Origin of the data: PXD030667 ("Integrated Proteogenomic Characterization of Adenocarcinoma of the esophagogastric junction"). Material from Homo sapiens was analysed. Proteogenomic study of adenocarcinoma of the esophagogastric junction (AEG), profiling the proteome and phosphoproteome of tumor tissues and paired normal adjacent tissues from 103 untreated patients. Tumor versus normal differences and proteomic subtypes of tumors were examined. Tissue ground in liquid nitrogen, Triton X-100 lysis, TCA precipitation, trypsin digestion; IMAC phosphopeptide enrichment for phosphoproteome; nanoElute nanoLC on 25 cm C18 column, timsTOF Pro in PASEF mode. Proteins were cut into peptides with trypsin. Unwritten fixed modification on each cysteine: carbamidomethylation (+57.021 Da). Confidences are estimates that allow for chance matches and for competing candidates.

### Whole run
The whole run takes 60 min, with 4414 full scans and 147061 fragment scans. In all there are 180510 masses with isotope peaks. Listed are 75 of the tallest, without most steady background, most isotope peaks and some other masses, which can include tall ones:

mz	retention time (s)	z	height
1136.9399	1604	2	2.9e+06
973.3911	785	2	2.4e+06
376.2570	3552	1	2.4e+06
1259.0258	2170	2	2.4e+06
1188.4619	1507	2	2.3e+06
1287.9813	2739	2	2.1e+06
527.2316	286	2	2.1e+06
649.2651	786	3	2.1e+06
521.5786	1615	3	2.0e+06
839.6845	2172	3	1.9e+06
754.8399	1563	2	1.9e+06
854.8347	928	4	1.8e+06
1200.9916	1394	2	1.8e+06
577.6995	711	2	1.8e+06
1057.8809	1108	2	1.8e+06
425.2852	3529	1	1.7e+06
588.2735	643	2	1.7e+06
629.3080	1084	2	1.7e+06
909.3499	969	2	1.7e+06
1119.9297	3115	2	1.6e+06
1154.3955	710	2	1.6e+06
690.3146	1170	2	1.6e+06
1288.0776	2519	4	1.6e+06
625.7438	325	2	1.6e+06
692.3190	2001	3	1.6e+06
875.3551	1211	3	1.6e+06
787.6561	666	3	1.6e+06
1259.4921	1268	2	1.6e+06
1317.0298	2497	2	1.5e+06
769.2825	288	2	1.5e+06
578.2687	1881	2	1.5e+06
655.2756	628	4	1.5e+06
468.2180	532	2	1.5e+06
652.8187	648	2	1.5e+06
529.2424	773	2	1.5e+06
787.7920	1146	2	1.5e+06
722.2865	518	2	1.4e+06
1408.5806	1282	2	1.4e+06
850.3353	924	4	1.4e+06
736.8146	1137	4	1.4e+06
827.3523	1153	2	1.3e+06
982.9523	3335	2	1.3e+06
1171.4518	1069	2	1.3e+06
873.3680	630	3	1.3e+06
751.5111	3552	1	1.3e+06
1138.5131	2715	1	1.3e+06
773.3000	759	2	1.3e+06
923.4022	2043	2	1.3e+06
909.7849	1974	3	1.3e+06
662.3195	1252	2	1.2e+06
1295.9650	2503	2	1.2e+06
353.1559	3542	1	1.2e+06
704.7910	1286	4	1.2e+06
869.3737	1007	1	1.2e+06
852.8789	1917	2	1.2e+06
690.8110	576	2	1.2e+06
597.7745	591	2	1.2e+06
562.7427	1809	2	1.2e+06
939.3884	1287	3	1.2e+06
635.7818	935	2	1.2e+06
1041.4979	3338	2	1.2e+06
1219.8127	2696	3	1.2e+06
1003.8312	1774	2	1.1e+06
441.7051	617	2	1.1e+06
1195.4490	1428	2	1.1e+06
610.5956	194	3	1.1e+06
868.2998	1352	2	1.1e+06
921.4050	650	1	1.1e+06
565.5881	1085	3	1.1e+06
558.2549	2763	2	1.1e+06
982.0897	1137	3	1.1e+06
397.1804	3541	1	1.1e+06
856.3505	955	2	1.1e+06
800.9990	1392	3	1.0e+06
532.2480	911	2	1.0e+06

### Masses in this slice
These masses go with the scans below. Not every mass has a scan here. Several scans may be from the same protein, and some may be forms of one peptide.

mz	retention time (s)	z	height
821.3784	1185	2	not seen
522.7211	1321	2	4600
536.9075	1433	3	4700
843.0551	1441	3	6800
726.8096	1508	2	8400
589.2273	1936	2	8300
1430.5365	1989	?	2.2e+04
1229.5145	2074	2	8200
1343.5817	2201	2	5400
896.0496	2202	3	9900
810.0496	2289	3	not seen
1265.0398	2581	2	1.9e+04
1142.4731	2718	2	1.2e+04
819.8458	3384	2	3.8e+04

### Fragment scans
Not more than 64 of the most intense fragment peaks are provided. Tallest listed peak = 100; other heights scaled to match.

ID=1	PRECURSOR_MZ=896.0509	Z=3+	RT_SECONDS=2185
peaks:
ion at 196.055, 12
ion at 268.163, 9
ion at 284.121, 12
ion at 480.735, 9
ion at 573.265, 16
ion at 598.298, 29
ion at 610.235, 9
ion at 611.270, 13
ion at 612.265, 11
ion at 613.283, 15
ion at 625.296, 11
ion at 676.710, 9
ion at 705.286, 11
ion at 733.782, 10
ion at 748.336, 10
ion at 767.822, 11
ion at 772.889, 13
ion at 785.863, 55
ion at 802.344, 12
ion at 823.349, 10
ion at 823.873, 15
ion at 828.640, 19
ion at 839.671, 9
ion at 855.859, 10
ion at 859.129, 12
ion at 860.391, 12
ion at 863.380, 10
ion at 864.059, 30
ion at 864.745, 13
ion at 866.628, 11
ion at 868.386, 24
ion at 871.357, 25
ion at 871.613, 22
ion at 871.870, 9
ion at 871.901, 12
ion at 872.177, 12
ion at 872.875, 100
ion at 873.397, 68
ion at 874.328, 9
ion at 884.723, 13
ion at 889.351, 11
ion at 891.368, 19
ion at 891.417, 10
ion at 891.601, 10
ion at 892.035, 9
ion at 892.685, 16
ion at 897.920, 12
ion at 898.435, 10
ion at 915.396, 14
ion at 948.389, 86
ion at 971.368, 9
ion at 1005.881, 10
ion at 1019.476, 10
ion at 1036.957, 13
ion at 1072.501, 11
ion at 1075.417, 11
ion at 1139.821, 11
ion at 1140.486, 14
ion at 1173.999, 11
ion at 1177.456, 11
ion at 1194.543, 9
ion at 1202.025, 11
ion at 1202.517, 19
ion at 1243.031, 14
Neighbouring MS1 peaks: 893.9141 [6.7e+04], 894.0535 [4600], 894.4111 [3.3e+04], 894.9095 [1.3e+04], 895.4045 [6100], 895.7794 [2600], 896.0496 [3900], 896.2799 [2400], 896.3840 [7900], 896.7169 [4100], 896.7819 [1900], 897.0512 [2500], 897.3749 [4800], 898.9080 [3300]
Call: DPAGCLNEGMAPPT(ph)PPKNPEEEQK (high)
Source protein: Kalirin (KALRN, O60229)
What each peak is:
  284.121 b3
  598.298 y10++
  785.863 y13++
  873.397 y7
  1036.957 y18++
  1202.025 y21++
  1202.517 y21++ M+1

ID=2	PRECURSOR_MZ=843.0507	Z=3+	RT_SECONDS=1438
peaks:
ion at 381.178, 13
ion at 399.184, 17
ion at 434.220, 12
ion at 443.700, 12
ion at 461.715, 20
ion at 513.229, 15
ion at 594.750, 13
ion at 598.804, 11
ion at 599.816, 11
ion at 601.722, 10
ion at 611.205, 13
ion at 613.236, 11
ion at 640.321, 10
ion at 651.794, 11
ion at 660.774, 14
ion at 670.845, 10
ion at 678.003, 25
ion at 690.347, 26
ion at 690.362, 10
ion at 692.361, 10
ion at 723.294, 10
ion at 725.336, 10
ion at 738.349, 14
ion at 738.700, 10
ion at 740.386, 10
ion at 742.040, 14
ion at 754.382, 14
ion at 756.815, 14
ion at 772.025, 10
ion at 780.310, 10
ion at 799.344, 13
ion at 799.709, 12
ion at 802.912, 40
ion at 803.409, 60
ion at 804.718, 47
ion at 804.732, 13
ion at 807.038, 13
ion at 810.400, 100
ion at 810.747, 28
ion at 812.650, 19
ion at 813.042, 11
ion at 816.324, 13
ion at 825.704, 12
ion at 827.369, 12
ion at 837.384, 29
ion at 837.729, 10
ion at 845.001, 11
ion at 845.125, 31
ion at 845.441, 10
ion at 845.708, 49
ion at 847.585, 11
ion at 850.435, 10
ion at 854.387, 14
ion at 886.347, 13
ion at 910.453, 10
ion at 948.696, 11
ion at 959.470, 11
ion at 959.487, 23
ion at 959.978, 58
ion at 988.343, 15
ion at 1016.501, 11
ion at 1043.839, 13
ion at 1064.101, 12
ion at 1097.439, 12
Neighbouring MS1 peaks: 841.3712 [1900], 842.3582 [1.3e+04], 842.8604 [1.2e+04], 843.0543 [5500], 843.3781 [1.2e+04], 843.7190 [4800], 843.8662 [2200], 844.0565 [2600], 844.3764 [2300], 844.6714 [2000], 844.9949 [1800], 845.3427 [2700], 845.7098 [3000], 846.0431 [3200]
Call: DTLS(ph)NPQSPQPSPYNSPKPQHK (moderate) or DT(ph)LSNPQSPQPSPYNSPKPQHK (very low)
The peaks do not settle the modification site.
Source protein: E3 ubiquitin-protein ligase NEDD4-like (NEDD4L, Q96PU5)
What each peak is, assuming the first:
  399.184 b4-H3PO4
  513.229 b5-H3PO4
  611.205 b5
  690.362 y12++
  754.382 y13++
  802.912 y14++
  803.409 y14++ M+1
  804.718 y21+++
  810.400 p-H3PO4+++
  837.384 p-NH3+++
  910.453 y16++

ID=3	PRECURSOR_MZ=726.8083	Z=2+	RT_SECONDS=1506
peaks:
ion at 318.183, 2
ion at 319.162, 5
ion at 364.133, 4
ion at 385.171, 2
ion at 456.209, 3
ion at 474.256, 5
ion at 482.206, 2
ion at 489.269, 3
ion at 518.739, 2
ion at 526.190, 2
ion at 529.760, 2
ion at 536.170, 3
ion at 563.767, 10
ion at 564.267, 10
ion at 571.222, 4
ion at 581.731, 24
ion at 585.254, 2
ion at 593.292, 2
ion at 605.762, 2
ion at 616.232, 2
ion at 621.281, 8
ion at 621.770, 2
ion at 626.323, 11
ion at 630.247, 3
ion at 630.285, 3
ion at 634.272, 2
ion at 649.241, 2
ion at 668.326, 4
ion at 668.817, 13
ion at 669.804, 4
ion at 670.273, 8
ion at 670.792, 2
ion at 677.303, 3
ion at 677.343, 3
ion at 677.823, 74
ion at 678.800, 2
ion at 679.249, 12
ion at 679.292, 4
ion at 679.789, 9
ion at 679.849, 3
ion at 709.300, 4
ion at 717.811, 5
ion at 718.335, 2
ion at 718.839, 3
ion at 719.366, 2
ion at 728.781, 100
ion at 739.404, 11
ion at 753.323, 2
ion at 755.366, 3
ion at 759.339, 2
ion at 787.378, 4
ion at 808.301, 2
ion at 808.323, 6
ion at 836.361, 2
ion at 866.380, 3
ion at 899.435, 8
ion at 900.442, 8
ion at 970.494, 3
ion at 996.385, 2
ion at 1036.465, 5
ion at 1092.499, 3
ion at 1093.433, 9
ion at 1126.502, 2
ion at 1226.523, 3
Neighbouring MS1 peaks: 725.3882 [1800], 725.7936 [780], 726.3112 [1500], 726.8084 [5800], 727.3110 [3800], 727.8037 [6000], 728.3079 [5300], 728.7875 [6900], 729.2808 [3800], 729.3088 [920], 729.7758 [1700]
Call: LDS(ph)SACLHAVGDK (low) or LDSS(ph)ACLHAVGDK (low)
The peaks do not settle the modification site.
Source protein: Glutamine--fructose-6-phosphate aminotransferase [isomerizing] 2 (GFPT2, O94808)
What each peak is, assuming the first:
  319.162 y3
  385.171 b4-H3PO4
  456.209 b5-H3PO4
  489.269 y5
  518.739 b10-H3PO4++
  536.170 b5-H2O
  563.767 y11-H3PO4++
  564.267 y11-H3PO4++ M+1
  616.232 b6-H3PO4
  621.281 y12-H3PO4++
  626.323 y6
  670.273 y12++
  677.823 p-H3PO4++
  717.811 p-H2O++
  739.404 y7
  866.380 b8-H3PO4
  899.435 y8
  900.442 y8 M+1
  970.494 y9

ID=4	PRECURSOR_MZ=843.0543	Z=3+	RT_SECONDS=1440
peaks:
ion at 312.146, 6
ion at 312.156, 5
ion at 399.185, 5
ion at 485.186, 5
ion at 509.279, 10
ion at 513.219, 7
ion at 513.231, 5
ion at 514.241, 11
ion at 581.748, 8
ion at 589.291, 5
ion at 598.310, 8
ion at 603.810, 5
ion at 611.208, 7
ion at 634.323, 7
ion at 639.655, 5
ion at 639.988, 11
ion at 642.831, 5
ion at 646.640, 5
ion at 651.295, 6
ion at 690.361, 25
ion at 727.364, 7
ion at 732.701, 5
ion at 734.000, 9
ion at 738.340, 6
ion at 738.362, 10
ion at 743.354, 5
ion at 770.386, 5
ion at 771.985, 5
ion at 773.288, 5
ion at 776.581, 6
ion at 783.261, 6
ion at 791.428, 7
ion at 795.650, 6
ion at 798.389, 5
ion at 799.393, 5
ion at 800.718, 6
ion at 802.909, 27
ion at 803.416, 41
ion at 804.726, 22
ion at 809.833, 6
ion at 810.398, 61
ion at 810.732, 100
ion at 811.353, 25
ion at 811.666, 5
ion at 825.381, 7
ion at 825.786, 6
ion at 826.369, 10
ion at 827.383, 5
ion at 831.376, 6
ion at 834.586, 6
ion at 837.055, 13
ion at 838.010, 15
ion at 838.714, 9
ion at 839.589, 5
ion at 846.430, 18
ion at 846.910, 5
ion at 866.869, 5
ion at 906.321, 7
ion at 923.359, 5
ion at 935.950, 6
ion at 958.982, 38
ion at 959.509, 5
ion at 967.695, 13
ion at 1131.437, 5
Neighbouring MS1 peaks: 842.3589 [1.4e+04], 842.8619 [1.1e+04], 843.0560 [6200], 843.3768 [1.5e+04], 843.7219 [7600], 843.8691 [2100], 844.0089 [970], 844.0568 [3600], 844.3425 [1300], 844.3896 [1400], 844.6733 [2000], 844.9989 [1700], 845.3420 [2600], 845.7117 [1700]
Call: DTLS(ph)NPQSPQPSPYNSPKPQHK (moderate) or DT(ph)LSNPQSPQPSPYNSPKPQHK (very low)
The peaks do not settle the modification site.
Source protein: E3 ubiquitin-protein ligase NEDD4-like (NEDD4L, Q96PU5)
What each peak is, assuming the first:
  312.156 b3-H2O
  399.185 b4-H3PO4
  509.279 y4
  513.231 b5-H3PO4
  598.310 y10++
  611.208 b5
  690.361 y12++
  738.340 b7-H3PO4
  802.909 y14++
  803.416 y14++ M+1
  810.398 p-H3PO4+++
  810.732 p-H3PO4+++ M+1
  825.381 b8-H3PO4
  837.055 p-H2O+++
  846.430 y15++
  906.321 b8-NH3
  923.359 b8
  958.982 y17++
  1131.437 b10-NH3

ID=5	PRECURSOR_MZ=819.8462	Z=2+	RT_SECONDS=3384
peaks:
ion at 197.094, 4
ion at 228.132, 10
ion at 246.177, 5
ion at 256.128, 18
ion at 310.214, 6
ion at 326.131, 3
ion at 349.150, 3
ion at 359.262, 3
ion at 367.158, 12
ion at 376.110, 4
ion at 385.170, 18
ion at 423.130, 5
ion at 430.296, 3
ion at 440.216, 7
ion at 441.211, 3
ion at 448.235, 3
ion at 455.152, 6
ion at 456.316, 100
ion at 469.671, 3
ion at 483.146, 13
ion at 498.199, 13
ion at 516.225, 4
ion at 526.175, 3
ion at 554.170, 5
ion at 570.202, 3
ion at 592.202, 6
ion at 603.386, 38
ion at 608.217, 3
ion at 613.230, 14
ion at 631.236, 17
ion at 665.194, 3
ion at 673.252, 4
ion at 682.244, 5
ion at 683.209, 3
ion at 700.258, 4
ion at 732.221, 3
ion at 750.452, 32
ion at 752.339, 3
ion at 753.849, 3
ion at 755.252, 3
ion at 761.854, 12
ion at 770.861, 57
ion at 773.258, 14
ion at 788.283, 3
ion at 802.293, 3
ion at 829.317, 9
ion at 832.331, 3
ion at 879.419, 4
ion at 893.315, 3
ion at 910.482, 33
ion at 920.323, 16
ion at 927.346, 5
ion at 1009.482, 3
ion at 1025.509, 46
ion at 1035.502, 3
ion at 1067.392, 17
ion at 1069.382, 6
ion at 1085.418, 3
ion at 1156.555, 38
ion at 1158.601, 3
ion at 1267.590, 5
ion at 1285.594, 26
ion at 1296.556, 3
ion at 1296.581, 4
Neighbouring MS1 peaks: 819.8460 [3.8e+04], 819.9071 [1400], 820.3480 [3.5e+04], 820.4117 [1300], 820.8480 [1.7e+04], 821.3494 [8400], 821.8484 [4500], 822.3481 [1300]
Call: SS(ph)VEMDCFFPLVK (low) or S(ph)SVEMDCFFPLVK (low)
The peaks do not settle the modification site.
Source protein: Kalirin (KALRN, O60229)
What each peak is, assuming the first:
  246.177 y2
  256.128 b3-H3PO4
  310.214 internal PLV
  359.262 y3
  385.170 b4-H3PO4
  423.130 internal DCF
  455.152 a4
  456.316 y4
  483.146 b4
  554.170 internal MDCF
  570.202 internal DCFF
  603.386 y5
  631.236 b6-H3PO4
  750.452 y6
  770.861 p-H3PO4++
  910.482 y7
  1025.509 y8
  1156.555 y9
  1267.590 y10-H2O
  1285.594 y10

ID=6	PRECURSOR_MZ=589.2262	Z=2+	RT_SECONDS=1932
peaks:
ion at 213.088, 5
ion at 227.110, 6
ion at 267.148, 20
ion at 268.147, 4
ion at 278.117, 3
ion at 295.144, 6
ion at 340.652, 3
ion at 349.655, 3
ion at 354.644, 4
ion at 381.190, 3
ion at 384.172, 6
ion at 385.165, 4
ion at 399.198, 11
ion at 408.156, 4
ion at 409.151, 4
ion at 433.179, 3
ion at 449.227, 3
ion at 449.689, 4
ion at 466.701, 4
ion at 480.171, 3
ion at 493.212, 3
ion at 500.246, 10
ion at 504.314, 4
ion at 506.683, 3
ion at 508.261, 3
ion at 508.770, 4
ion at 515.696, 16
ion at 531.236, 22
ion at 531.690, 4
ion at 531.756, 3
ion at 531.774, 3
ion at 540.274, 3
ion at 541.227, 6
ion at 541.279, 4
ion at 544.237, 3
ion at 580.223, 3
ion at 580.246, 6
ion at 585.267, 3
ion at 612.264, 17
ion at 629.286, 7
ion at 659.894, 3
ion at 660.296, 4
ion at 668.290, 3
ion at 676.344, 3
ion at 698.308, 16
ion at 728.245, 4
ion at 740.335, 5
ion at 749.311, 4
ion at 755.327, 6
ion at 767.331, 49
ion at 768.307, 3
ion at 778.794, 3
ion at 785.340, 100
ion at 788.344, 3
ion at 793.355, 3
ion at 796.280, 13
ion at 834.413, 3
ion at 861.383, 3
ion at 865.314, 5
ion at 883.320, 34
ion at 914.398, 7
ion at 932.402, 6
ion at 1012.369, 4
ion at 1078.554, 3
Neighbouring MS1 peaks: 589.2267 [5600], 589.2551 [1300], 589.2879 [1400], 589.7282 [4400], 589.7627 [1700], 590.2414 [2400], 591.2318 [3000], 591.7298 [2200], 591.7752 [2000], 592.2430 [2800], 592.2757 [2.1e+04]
Call: FFSS(ph)ETTAAH (very high)
Source protein: Serine/threonine-protein kinase Nek6 (NEK6, Q9HC98)
What each peak is:
  227.110 y2
  267.148 a2
  295.144 b2
  349.655 y7-H3PO4++
  381.190 y4-H2O
  399.198 y4
  466.701 y9-H3PO4++
  500.246 y5
  506.683 y9-H2O++
  515.696 y9++
  580.223 p-H2O++
  580.246 b5-H3PO4
  629.286 y6
  698.308 y7-H3PO4
  785.340 y8-H3PO4
  796.280 y7
  865.314 y8-H2O
  883.320 y8
  932.402 y9-H3PO4
  1012.369 y9-H2O

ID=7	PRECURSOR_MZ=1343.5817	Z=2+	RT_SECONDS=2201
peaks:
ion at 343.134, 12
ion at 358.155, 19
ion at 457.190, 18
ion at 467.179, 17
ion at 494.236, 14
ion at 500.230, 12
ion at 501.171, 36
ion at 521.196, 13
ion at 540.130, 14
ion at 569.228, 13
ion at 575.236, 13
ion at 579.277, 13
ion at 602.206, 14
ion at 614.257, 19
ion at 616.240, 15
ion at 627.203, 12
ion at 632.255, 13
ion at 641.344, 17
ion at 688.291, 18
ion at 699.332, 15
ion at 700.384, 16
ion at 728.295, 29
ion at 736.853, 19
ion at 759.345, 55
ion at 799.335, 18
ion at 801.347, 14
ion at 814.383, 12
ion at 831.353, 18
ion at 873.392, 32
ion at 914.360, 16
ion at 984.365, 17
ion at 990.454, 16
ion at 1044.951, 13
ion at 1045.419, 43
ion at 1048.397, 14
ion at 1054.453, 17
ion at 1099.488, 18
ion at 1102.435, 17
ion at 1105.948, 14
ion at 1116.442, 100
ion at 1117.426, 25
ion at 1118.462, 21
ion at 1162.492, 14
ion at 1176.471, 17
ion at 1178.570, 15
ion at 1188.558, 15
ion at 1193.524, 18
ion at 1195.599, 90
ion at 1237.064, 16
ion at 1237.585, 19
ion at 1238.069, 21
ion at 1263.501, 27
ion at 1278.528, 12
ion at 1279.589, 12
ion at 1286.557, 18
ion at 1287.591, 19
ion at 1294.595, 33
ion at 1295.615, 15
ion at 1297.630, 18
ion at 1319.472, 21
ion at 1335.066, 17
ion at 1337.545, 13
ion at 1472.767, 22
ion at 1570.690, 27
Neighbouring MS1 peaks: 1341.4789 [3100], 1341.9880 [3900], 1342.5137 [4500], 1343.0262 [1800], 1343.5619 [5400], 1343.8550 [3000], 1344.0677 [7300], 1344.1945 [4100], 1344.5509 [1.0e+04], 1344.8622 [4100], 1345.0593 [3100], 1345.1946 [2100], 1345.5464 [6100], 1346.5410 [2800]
Call: DPAGCLNEGMAPPT(ph)PPKNPEEEQK (high)
Source protein: Kalirin (KALRN, O60229)
What each peak is:
  501.171 b5
  614.257 b6
  728.295 b7
  736.853 y13-H3PO4++
  759.345 y6
  873.392 y7
  914.360 b9
  1045.419 b10
  1116.442 b11
  1178.570 y10-NH3
  1188.558 y22-H3PO4++
  1193.524 y21-NH3++
  1195.599 y10
  1237.064 y23-H3PO4++
  1294.595 p-H3PO4++
  1335.066 p-NH3++
  1570.690 y13

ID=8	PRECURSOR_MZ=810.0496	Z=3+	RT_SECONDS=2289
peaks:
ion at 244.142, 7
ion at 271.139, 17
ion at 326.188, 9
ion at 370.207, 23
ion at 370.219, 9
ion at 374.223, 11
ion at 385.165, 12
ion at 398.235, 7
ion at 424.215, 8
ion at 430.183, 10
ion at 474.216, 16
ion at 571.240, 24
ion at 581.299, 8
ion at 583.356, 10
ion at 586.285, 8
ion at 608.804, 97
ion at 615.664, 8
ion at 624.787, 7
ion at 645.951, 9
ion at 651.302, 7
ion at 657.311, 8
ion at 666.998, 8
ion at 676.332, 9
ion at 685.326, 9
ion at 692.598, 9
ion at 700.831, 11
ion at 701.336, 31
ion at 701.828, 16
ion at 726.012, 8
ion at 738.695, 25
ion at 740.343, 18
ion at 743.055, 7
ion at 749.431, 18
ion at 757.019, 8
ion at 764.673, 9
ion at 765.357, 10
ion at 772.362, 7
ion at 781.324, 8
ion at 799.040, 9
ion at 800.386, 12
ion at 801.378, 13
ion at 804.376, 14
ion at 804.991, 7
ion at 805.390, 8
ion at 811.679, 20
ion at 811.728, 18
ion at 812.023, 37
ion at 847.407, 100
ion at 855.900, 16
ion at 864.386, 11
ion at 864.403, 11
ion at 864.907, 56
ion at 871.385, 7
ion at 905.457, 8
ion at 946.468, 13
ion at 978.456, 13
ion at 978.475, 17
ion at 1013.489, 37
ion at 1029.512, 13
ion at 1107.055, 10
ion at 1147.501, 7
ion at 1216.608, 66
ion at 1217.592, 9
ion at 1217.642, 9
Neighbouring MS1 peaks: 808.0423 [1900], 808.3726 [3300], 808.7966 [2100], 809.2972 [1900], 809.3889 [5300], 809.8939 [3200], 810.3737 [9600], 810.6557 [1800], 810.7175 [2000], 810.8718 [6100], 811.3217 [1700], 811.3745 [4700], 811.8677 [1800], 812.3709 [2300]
Call: SESVANLQAQPSLNSIHSS(ph)PGPK (low) or SESVANLQAQPSLNSIHS(ph)SPGPK (very low) or SESVANLQAQPSLNS(ph)IHSSPGPK (very low)
The peaks do not settle the modification site.
Source protein: Kalirin (KALRN, O60229)
What each peak is, assuming the first:
  385.165 b4-H2O
  398.235 y4
  474.216 b5
  571.240 b6-NH3
  700.831 y13++
  701.336 b7
  800.386 y15++
  804.376 p-NH3+++
  855.900 y16-NH3++
  864.403 y16++
  1013.489 y19++

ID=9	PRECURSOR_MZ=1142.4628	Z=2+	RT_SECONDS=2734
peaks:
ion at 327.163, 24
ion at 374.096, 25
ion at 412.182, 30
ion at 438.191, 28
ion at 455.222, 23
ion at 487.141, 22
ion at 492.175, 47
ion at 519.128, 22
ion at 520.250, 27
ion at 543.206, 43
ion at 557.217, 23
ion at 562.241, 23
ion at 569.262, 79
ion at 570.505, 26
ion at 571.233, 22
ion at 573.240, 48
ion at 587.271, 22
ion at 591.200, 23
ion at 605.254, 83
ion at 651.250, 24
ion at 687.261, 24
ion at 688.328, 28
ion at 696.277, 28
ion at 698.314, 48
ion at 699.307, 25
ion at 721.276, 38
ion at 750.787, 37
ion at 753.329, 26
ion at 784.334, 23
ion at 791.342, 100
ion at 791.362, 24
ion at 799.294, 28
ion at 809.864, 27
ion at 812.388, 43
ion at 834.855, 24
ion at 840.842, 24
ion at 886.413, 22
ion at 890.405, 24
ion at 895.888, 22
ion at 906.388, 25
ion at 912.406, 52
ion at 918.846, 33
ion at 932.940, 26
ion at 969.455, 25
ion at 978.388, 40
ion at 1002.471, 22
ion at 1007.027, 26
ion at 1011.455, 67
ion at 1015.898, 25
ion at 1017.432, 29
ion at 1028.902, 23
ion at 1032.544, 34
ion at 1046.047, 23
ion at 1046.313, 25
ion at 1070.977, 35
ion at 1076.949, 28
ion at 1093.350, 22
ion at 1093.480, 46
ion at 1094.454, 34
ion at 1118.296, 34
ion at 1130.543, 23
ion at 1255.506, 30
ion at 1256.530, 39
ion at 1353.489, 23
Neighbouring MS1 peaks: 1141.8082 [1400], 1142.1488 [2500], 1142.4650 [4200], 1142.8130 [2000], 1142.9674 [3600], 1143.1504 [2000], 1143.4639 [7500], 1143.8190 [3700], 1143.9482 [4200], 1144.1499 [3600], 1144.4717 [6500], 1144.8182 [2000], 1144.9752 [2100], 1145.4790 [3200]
Call: IFDNDPTQDEMS(ph)LEGSSYR (high)
Source protein: a variant or close relative of Kalirin (KALRN, O60229)
What each peak is:
  327.163 internal PTQ
  569.262 y5
  571.233 internal PTQDE
  605.254 b5
  698.314 y6
  791.342 y14-H3PO4++
  978.388 y8
  1011.455 y9-H3PO4
  1093.480 p-H3PO4++
  1255.506 y11-H3PO4
  1353.489 y11

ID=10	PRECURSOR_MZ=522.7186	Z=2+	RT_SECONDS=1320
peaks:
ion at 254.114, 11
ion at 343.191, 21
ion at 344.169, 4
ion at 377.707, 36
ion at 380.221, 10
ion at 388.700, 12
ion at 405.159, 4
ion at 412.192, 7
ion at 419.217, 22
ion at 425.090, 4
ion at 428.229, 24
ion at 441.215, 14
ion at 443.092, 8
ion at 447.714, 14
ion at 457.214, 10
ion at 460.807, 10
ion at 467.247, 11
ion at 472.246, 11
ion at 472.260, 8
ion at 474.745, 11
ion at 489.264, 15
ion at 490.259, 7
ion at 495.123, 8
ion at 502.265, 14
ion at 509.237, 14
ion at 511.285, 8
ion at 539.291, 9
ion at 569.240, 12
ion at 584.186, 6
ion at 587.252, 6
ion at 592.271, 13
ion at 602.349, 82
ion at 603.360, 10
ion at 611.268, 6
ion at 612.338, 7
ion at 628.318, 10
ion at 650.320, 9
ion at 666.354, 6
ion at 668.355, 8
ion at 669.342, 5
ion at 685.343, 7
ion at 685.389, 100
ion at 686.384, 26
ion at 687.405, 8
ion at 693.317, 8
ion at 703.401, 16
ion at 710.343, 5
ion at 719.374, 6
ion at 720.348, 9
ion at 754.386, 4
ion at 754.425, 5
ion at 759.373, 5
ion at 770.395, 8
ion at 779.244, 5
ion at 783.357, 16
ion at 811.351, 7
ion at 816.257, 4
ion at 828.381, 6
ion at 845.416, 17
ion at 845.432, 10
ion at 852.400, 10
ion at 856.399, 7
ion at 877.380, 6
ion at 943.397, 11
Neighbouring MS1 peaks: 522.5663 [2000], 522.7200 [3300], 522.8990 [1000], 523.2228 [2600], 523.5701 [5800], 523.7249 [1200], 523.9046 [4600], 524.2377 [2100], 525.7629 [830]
Call: T(ph)CTLENVK (moderate) or TCT(ph)LENVK (very low)
The peaks do not settle the modification site.
Source protein: Glutamine--fructose-6-phosphate aminotransferase [isomerizing] 2 (GFPT2, O94808)
What each peak is, assuming the first:
  343.191 y3-NH3
  425.090 b3-H2O
  443.092 b3
  472.246 y4-NH3
  489.264 y4
  587.252 b5-H3PO4
  602.349 y5
  685.389 y6-H2O
  686.384 y6-NH3
  703.401 y6
  845.416 y7-H2O

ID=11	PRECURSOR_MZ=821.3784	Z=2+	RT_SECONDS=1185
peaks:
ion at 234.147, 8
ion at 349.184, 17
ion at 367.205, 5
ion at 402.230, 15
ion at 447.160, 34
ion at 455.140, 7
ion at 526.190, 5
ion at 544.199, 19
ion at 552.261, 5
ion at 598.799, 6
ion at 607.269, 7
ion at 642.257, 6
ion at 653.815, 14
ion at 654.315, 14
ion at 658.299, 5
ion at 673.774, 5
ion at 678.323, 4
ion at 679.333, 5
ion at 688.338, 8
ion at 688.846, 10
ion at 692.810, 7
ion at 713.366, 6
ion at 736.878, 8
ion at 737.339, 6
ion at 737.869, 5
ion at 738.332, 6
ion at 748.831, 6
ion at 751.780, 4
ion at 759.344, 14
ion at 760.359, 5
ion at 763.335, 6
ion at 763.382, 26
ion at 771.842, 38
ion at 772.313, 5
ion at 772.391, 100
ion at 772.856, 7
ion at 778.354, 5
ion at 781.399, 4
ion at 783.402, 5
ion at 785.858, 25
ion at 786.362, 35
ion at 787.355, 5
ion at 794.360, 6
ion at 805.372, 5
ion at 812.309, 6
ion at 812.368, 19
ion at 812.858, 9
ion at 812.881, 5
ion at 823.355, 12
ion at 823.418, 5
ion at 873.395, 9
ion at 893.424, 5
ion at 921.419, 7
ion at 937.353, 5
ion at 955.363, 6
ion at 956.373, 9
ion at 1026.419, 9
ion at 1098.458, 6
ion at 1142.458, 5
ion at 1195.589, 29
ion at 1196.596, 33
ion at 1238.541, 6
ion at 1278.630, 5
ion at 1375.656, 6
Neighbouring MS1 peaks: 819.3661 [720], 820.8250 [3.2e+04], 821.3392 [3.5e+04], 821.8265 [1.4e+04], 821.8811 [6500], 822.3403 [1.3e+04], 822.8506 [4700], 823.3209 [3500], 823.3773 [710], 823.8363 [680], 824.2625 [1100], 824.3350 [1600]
Against scan 7, the neutral mass is about 1044.41 Da lighter. The peaks in common include scan 7's y6, y7 and y10.
Call: APPT(ph)PPKNPEEEQK (very high)
Source protein: Kalirin (KALRN, O60229)
What each peak is:
  349.184 b4-H3PO4
  447.160 b4
  688.338 y12-H3PO4++
  688.846 y12-H3PO4++ M+1
  736.878 y13-H3PO4++
  737.339 y12++
  759.344 y6
  772.391 p-H3PO4++
  785.858 y13++
  786.362 y13++ M+1
  812.368 p-H2O++
  812.858 p-NH3++
  873.395 y7
  1195.589 y10
  1196.596 y10 M+1
  1238.541 b11
  1278.630 y11-H3PO4

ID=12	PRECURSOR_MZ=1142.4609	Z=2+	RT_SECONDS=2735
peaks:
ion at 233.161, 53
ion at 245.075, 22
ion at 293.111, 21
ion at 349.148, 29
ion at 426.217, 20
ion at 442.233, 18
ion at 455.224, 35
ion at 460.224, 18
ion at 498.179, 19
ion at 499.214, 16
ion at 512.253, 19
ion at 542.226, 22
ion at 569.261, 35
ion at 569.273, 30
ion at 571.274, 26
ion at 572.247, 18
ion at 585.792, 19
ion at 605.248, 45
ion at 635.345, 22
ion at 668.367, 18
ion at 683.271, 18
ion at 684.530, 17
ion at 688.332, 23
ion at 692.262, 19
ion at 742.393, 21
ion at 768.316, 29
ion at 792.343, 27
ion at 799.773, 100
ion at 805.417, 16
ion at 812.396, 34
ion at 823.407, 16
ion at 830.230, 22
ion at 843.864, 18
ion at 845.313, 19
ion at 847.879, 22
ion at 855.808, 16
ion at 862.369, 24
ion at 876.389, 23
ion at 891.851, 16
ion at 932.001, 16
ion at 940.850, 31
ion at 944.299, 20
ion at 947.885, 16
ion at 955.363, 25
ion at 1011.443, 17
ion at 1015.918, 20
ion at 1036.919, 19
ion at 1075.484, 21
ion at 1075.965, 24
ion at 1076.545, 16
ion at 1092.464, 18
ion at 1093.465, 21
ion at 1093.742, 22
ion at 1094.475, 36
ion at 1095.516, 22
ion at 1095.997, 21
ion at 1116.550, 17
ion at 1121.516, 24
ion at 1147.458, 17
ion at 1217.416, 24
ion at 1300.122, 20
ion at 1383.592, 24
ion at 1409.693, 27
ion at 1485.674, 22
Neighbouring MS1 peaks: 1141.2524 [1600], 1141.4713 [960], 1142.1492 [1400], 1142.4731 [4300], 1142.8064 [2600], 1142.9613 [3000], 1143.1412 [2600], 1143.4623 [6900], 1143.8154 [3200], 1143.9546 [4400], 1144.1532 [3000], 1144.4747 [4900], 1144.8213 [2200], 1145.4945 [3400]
Call: IFDNDPTQDEMS(ph)LEGSSYR (high)
Source protein: a variant or close relative of Kalirin (KALRN, O60229)
What each peak is:
  233.161 a2
  512.253 y4
  569.273 y5
  605.248 b5
  1011.443 y9-H3PO4
  1036.919 y18-H3PO4++
  1093.465 p-H3PO4++
  1383.592 y12-H3PO4

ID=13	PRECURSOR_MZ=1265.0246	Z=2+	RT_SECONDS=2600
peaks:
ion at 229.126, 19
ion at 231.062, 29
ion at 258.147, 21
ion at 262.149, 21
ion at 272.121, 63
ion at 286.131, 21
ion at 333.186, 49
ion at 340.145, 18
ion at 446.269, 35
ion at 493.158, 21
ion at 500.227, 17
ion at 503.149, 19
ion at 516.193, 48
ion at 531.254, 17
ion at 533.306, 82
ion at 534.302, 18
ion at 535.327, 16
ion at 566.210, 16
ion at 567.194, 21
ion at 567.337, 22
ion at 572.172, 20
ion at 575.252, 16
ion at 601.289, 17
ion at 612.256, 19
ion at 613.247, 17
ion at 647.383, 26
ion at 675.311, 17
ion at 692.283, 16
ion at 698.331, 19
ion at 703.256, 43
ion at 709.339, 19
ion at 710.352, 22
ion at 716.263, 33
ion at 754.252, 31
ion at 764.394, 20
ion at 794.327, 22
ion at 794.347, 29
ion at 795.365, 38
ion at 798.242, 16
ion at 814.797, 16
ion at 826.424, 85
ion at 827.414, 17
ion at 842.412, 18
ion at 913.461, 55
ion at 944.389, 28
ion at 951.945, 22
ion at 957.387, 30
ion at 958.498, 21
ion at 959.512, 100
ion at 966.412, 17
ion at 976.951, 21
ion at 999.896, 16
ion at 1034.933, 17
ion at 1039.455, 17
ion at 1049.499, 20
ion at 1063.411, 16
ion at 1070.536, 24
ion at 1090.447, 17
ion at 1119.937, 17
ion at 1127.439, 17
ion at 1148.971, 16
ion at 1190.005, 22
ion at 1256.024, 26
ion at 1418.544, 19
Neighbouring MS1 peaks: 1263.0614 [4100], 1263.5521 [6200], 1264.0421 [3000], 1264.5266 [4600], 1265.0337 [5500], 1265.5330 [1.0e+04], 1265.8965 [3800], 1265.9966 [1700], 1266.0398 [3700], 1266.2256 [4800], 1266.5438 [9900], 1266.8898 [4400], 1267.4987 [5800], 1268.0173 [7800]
Call: DGVEDIDSQGDGSS(ph)QPDTISIASR (low) or DGVEDIDSQGDGS(ph)SQPDTISIASR (very low) or DGVEDIDS(ph)QGDGSSQPDTISIASR (very low)
The peaks do not settle the modification site.
Source protein: Kalirin (KALRN, O60229)
What each peak is, assuming the first:
  262.149 y2
  272.121 b3
  333.186 y3
  446.269 y4
  516.193 b5
  533.306 y5
  959.512 y9
  1070.536 y10-NH3
  1256.024 p-H2O++

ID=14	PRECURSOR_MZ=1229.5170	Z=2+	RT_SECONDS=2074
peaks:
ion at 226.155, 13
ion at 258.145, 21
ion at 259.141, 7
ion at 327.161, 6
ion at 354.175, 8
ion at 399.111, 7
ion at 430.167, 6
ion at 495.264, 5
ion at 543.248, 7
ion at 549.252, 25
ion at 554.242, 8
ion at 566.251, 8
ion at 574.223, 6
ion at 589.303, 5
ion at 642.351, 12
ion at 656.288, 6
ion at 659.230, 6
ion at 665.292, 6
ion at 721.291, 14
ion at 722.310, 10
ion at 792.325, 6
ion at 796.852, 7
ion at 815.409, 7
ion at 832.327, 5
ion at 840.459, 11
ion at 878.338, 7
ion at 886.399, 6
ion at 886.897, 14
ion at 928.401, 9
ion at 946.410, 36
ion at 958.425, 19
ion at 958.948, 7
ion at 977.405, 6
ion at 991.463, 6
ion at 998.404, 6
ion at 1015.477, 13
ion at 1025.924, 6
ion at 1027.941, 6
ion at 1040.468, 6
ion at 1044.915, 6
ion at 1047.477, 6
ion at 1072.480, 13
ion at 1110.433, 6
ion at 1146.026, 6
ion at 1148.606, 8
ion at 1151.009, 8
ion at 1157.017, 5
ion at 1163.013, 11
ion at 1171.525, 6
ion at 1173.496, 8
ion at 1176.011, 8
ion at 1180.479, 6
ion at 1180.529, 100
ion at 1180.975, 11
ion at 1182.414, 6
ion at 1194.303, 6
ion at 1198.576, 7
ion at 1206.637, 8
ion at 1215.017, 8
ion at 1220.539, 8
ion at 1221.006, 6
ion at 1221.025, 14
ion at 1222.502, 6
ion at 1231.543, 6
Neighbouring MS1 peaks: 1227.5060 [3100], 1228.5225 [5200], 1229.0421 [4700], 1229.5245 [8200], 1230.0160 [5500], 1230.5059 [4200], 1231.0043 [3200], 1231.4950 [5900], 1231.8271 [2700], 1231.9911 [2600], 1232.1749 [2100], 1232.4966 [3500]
Call: S(ph)FDLGSPKPGDETTPQGDSADEK (high)
Source protein: Kalirin (KALRN, O60229)
What each peak is:
  226.155 internal PK
  258.145 y2-H2O
  549.252 y5
  566.251 y11-NH3++
  721.291 y7
  832.327 y8-NH3
  886.399 y17++
  928.401 y9-H2O
  946.410 y9
  958.425 y19++
  1025.924 b20-NH3++
  1047.477 y10
  1072.480 y21++
  1146.026 y22++
  1180.529 p-H3PO4++
  1221.006 p-NH3++

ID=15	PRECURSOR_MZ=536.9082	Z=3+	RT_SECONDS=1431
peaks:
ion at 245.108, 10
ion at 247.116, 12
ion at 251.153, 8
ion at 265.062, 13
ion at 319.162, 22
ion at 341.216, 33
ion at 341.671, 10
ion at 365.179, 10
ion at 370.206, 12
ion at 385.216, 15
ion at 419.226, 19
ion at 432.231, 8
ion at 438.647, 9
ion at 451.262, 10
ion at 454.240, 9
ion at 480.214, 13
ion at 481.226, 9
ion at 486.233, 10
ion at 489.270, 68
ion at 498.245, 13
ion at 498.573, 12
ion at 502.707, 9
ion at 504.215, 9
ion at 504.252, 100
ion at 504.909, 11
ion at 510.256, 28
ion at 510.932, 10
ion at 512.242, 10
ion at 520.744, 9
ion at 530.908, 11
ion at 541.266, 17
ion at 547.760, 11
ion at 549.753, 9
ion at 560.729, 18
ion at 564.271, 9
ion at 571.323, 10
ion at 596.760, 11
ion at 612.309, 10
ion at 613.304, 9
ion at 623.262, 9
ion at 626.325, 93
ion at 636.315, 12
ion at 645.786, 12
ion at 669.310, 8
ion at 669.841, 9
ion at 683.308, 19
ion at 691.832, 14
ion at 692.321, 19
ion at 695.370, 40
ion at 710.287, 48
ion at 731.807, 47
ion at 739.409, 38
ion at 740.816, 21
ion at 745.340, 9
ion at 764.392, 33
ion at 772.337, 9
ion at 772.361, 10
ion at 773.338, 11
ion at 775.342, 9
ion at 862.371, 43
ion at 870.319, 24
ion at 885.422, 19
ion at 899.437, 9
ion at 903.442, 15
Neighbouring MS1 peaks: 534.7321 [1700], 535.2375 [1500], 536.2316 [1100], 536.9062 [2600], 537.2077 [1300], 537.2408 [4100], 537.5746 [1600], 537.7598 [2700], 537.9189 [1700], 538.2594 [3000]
Call: RLDS(ph)SACLHAVGDK (moderate) or RLDSS(ph)ACLHAVGDK (very low)
The peaks do not settle the modification site.
Source protein: Glutamine--fructose-6-phosphate aminotransferase [isomerizing] 2 (GFPT2, O94808)
What each peak is, assuming the first:
  319.162 y3
  370.206 y7++
  385.216 b3
  454.240 b4-H3PO4
  489.270 y5
  504.252 p-H3PO4+++
  520.744 y10-NH3++
  530.908 p-H2O+++
  541.266 b5-H3PO4
  560.729 b9++
  612.309 b6-H3PO4
  626.325 y6
  645.786 b11++
  710.287 b6
  731.807 b13++
  739.409 y7
  772.337 b7-H3PO4
  870.319 b7
  885.422 b8-H3PO4
  899.437 y8

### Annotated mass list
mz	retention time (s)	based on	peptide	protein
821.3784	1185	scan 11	APPT(ph)PPKNPEEEQK	KALRN
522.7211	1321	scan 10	T(ph)CTLENVK (site uncertain)	GFPT2
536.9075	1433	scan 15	RLDS(ph)SACLHAVGDK (site uncertain)	GFPT2
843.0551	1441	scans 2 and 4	DTLS(ph)NPQSPQPSPYNSPKPQHK (site uncertain)	NEDD4L
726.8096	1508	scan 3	LDS(ph)SACLHAVGDK (site uncertain)	GFPT2
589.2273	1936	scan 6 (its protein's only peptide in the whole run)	FFSS(ph)ETTAAH	NEK6 (rests on one peptide)
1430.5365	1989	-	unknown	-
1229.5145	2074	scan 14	S(ph)FDLGSPKPGDETTPQGDSADEK	KALRN
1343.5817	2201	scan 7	DPAGCLNEGMAPPT(ph)PPKNPEEEQK	KALRN
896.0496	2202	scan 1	DPAGCLNEGMAPPT(ph)PPKNPEEEQK	KALRN
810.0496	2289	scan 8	SESVANLQAQPSLNSIHSS(ph)PGPK (site uncertain)	KALRN
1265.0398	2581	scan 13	DGVEDIDSQGDGSS(ph)QPDTISIASR (site uncertain)	KALRN
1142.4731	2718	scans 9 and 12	IFDNDPTQDEMS(ph)LEGSSYR	a variant or close relative of KALRN
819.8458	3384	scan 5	SS(ph)VEMDCFFPLVK (site uncertain)	KALRN

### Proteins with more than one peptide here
- Scans 1, 5, 7, 8, 9, 11, 12, 13 and 14: 7 peptides of Kalirin (KALRN, O60229) or of its close relatives.
- Scans 3, 10 and 15: 3 peptides of Glutamine--fructose-6-phosphate aminotransferase [isomerizing] 2 (GFPT2, O94808). These scans cover residues 225-232 and 241-254 of its 682 residues.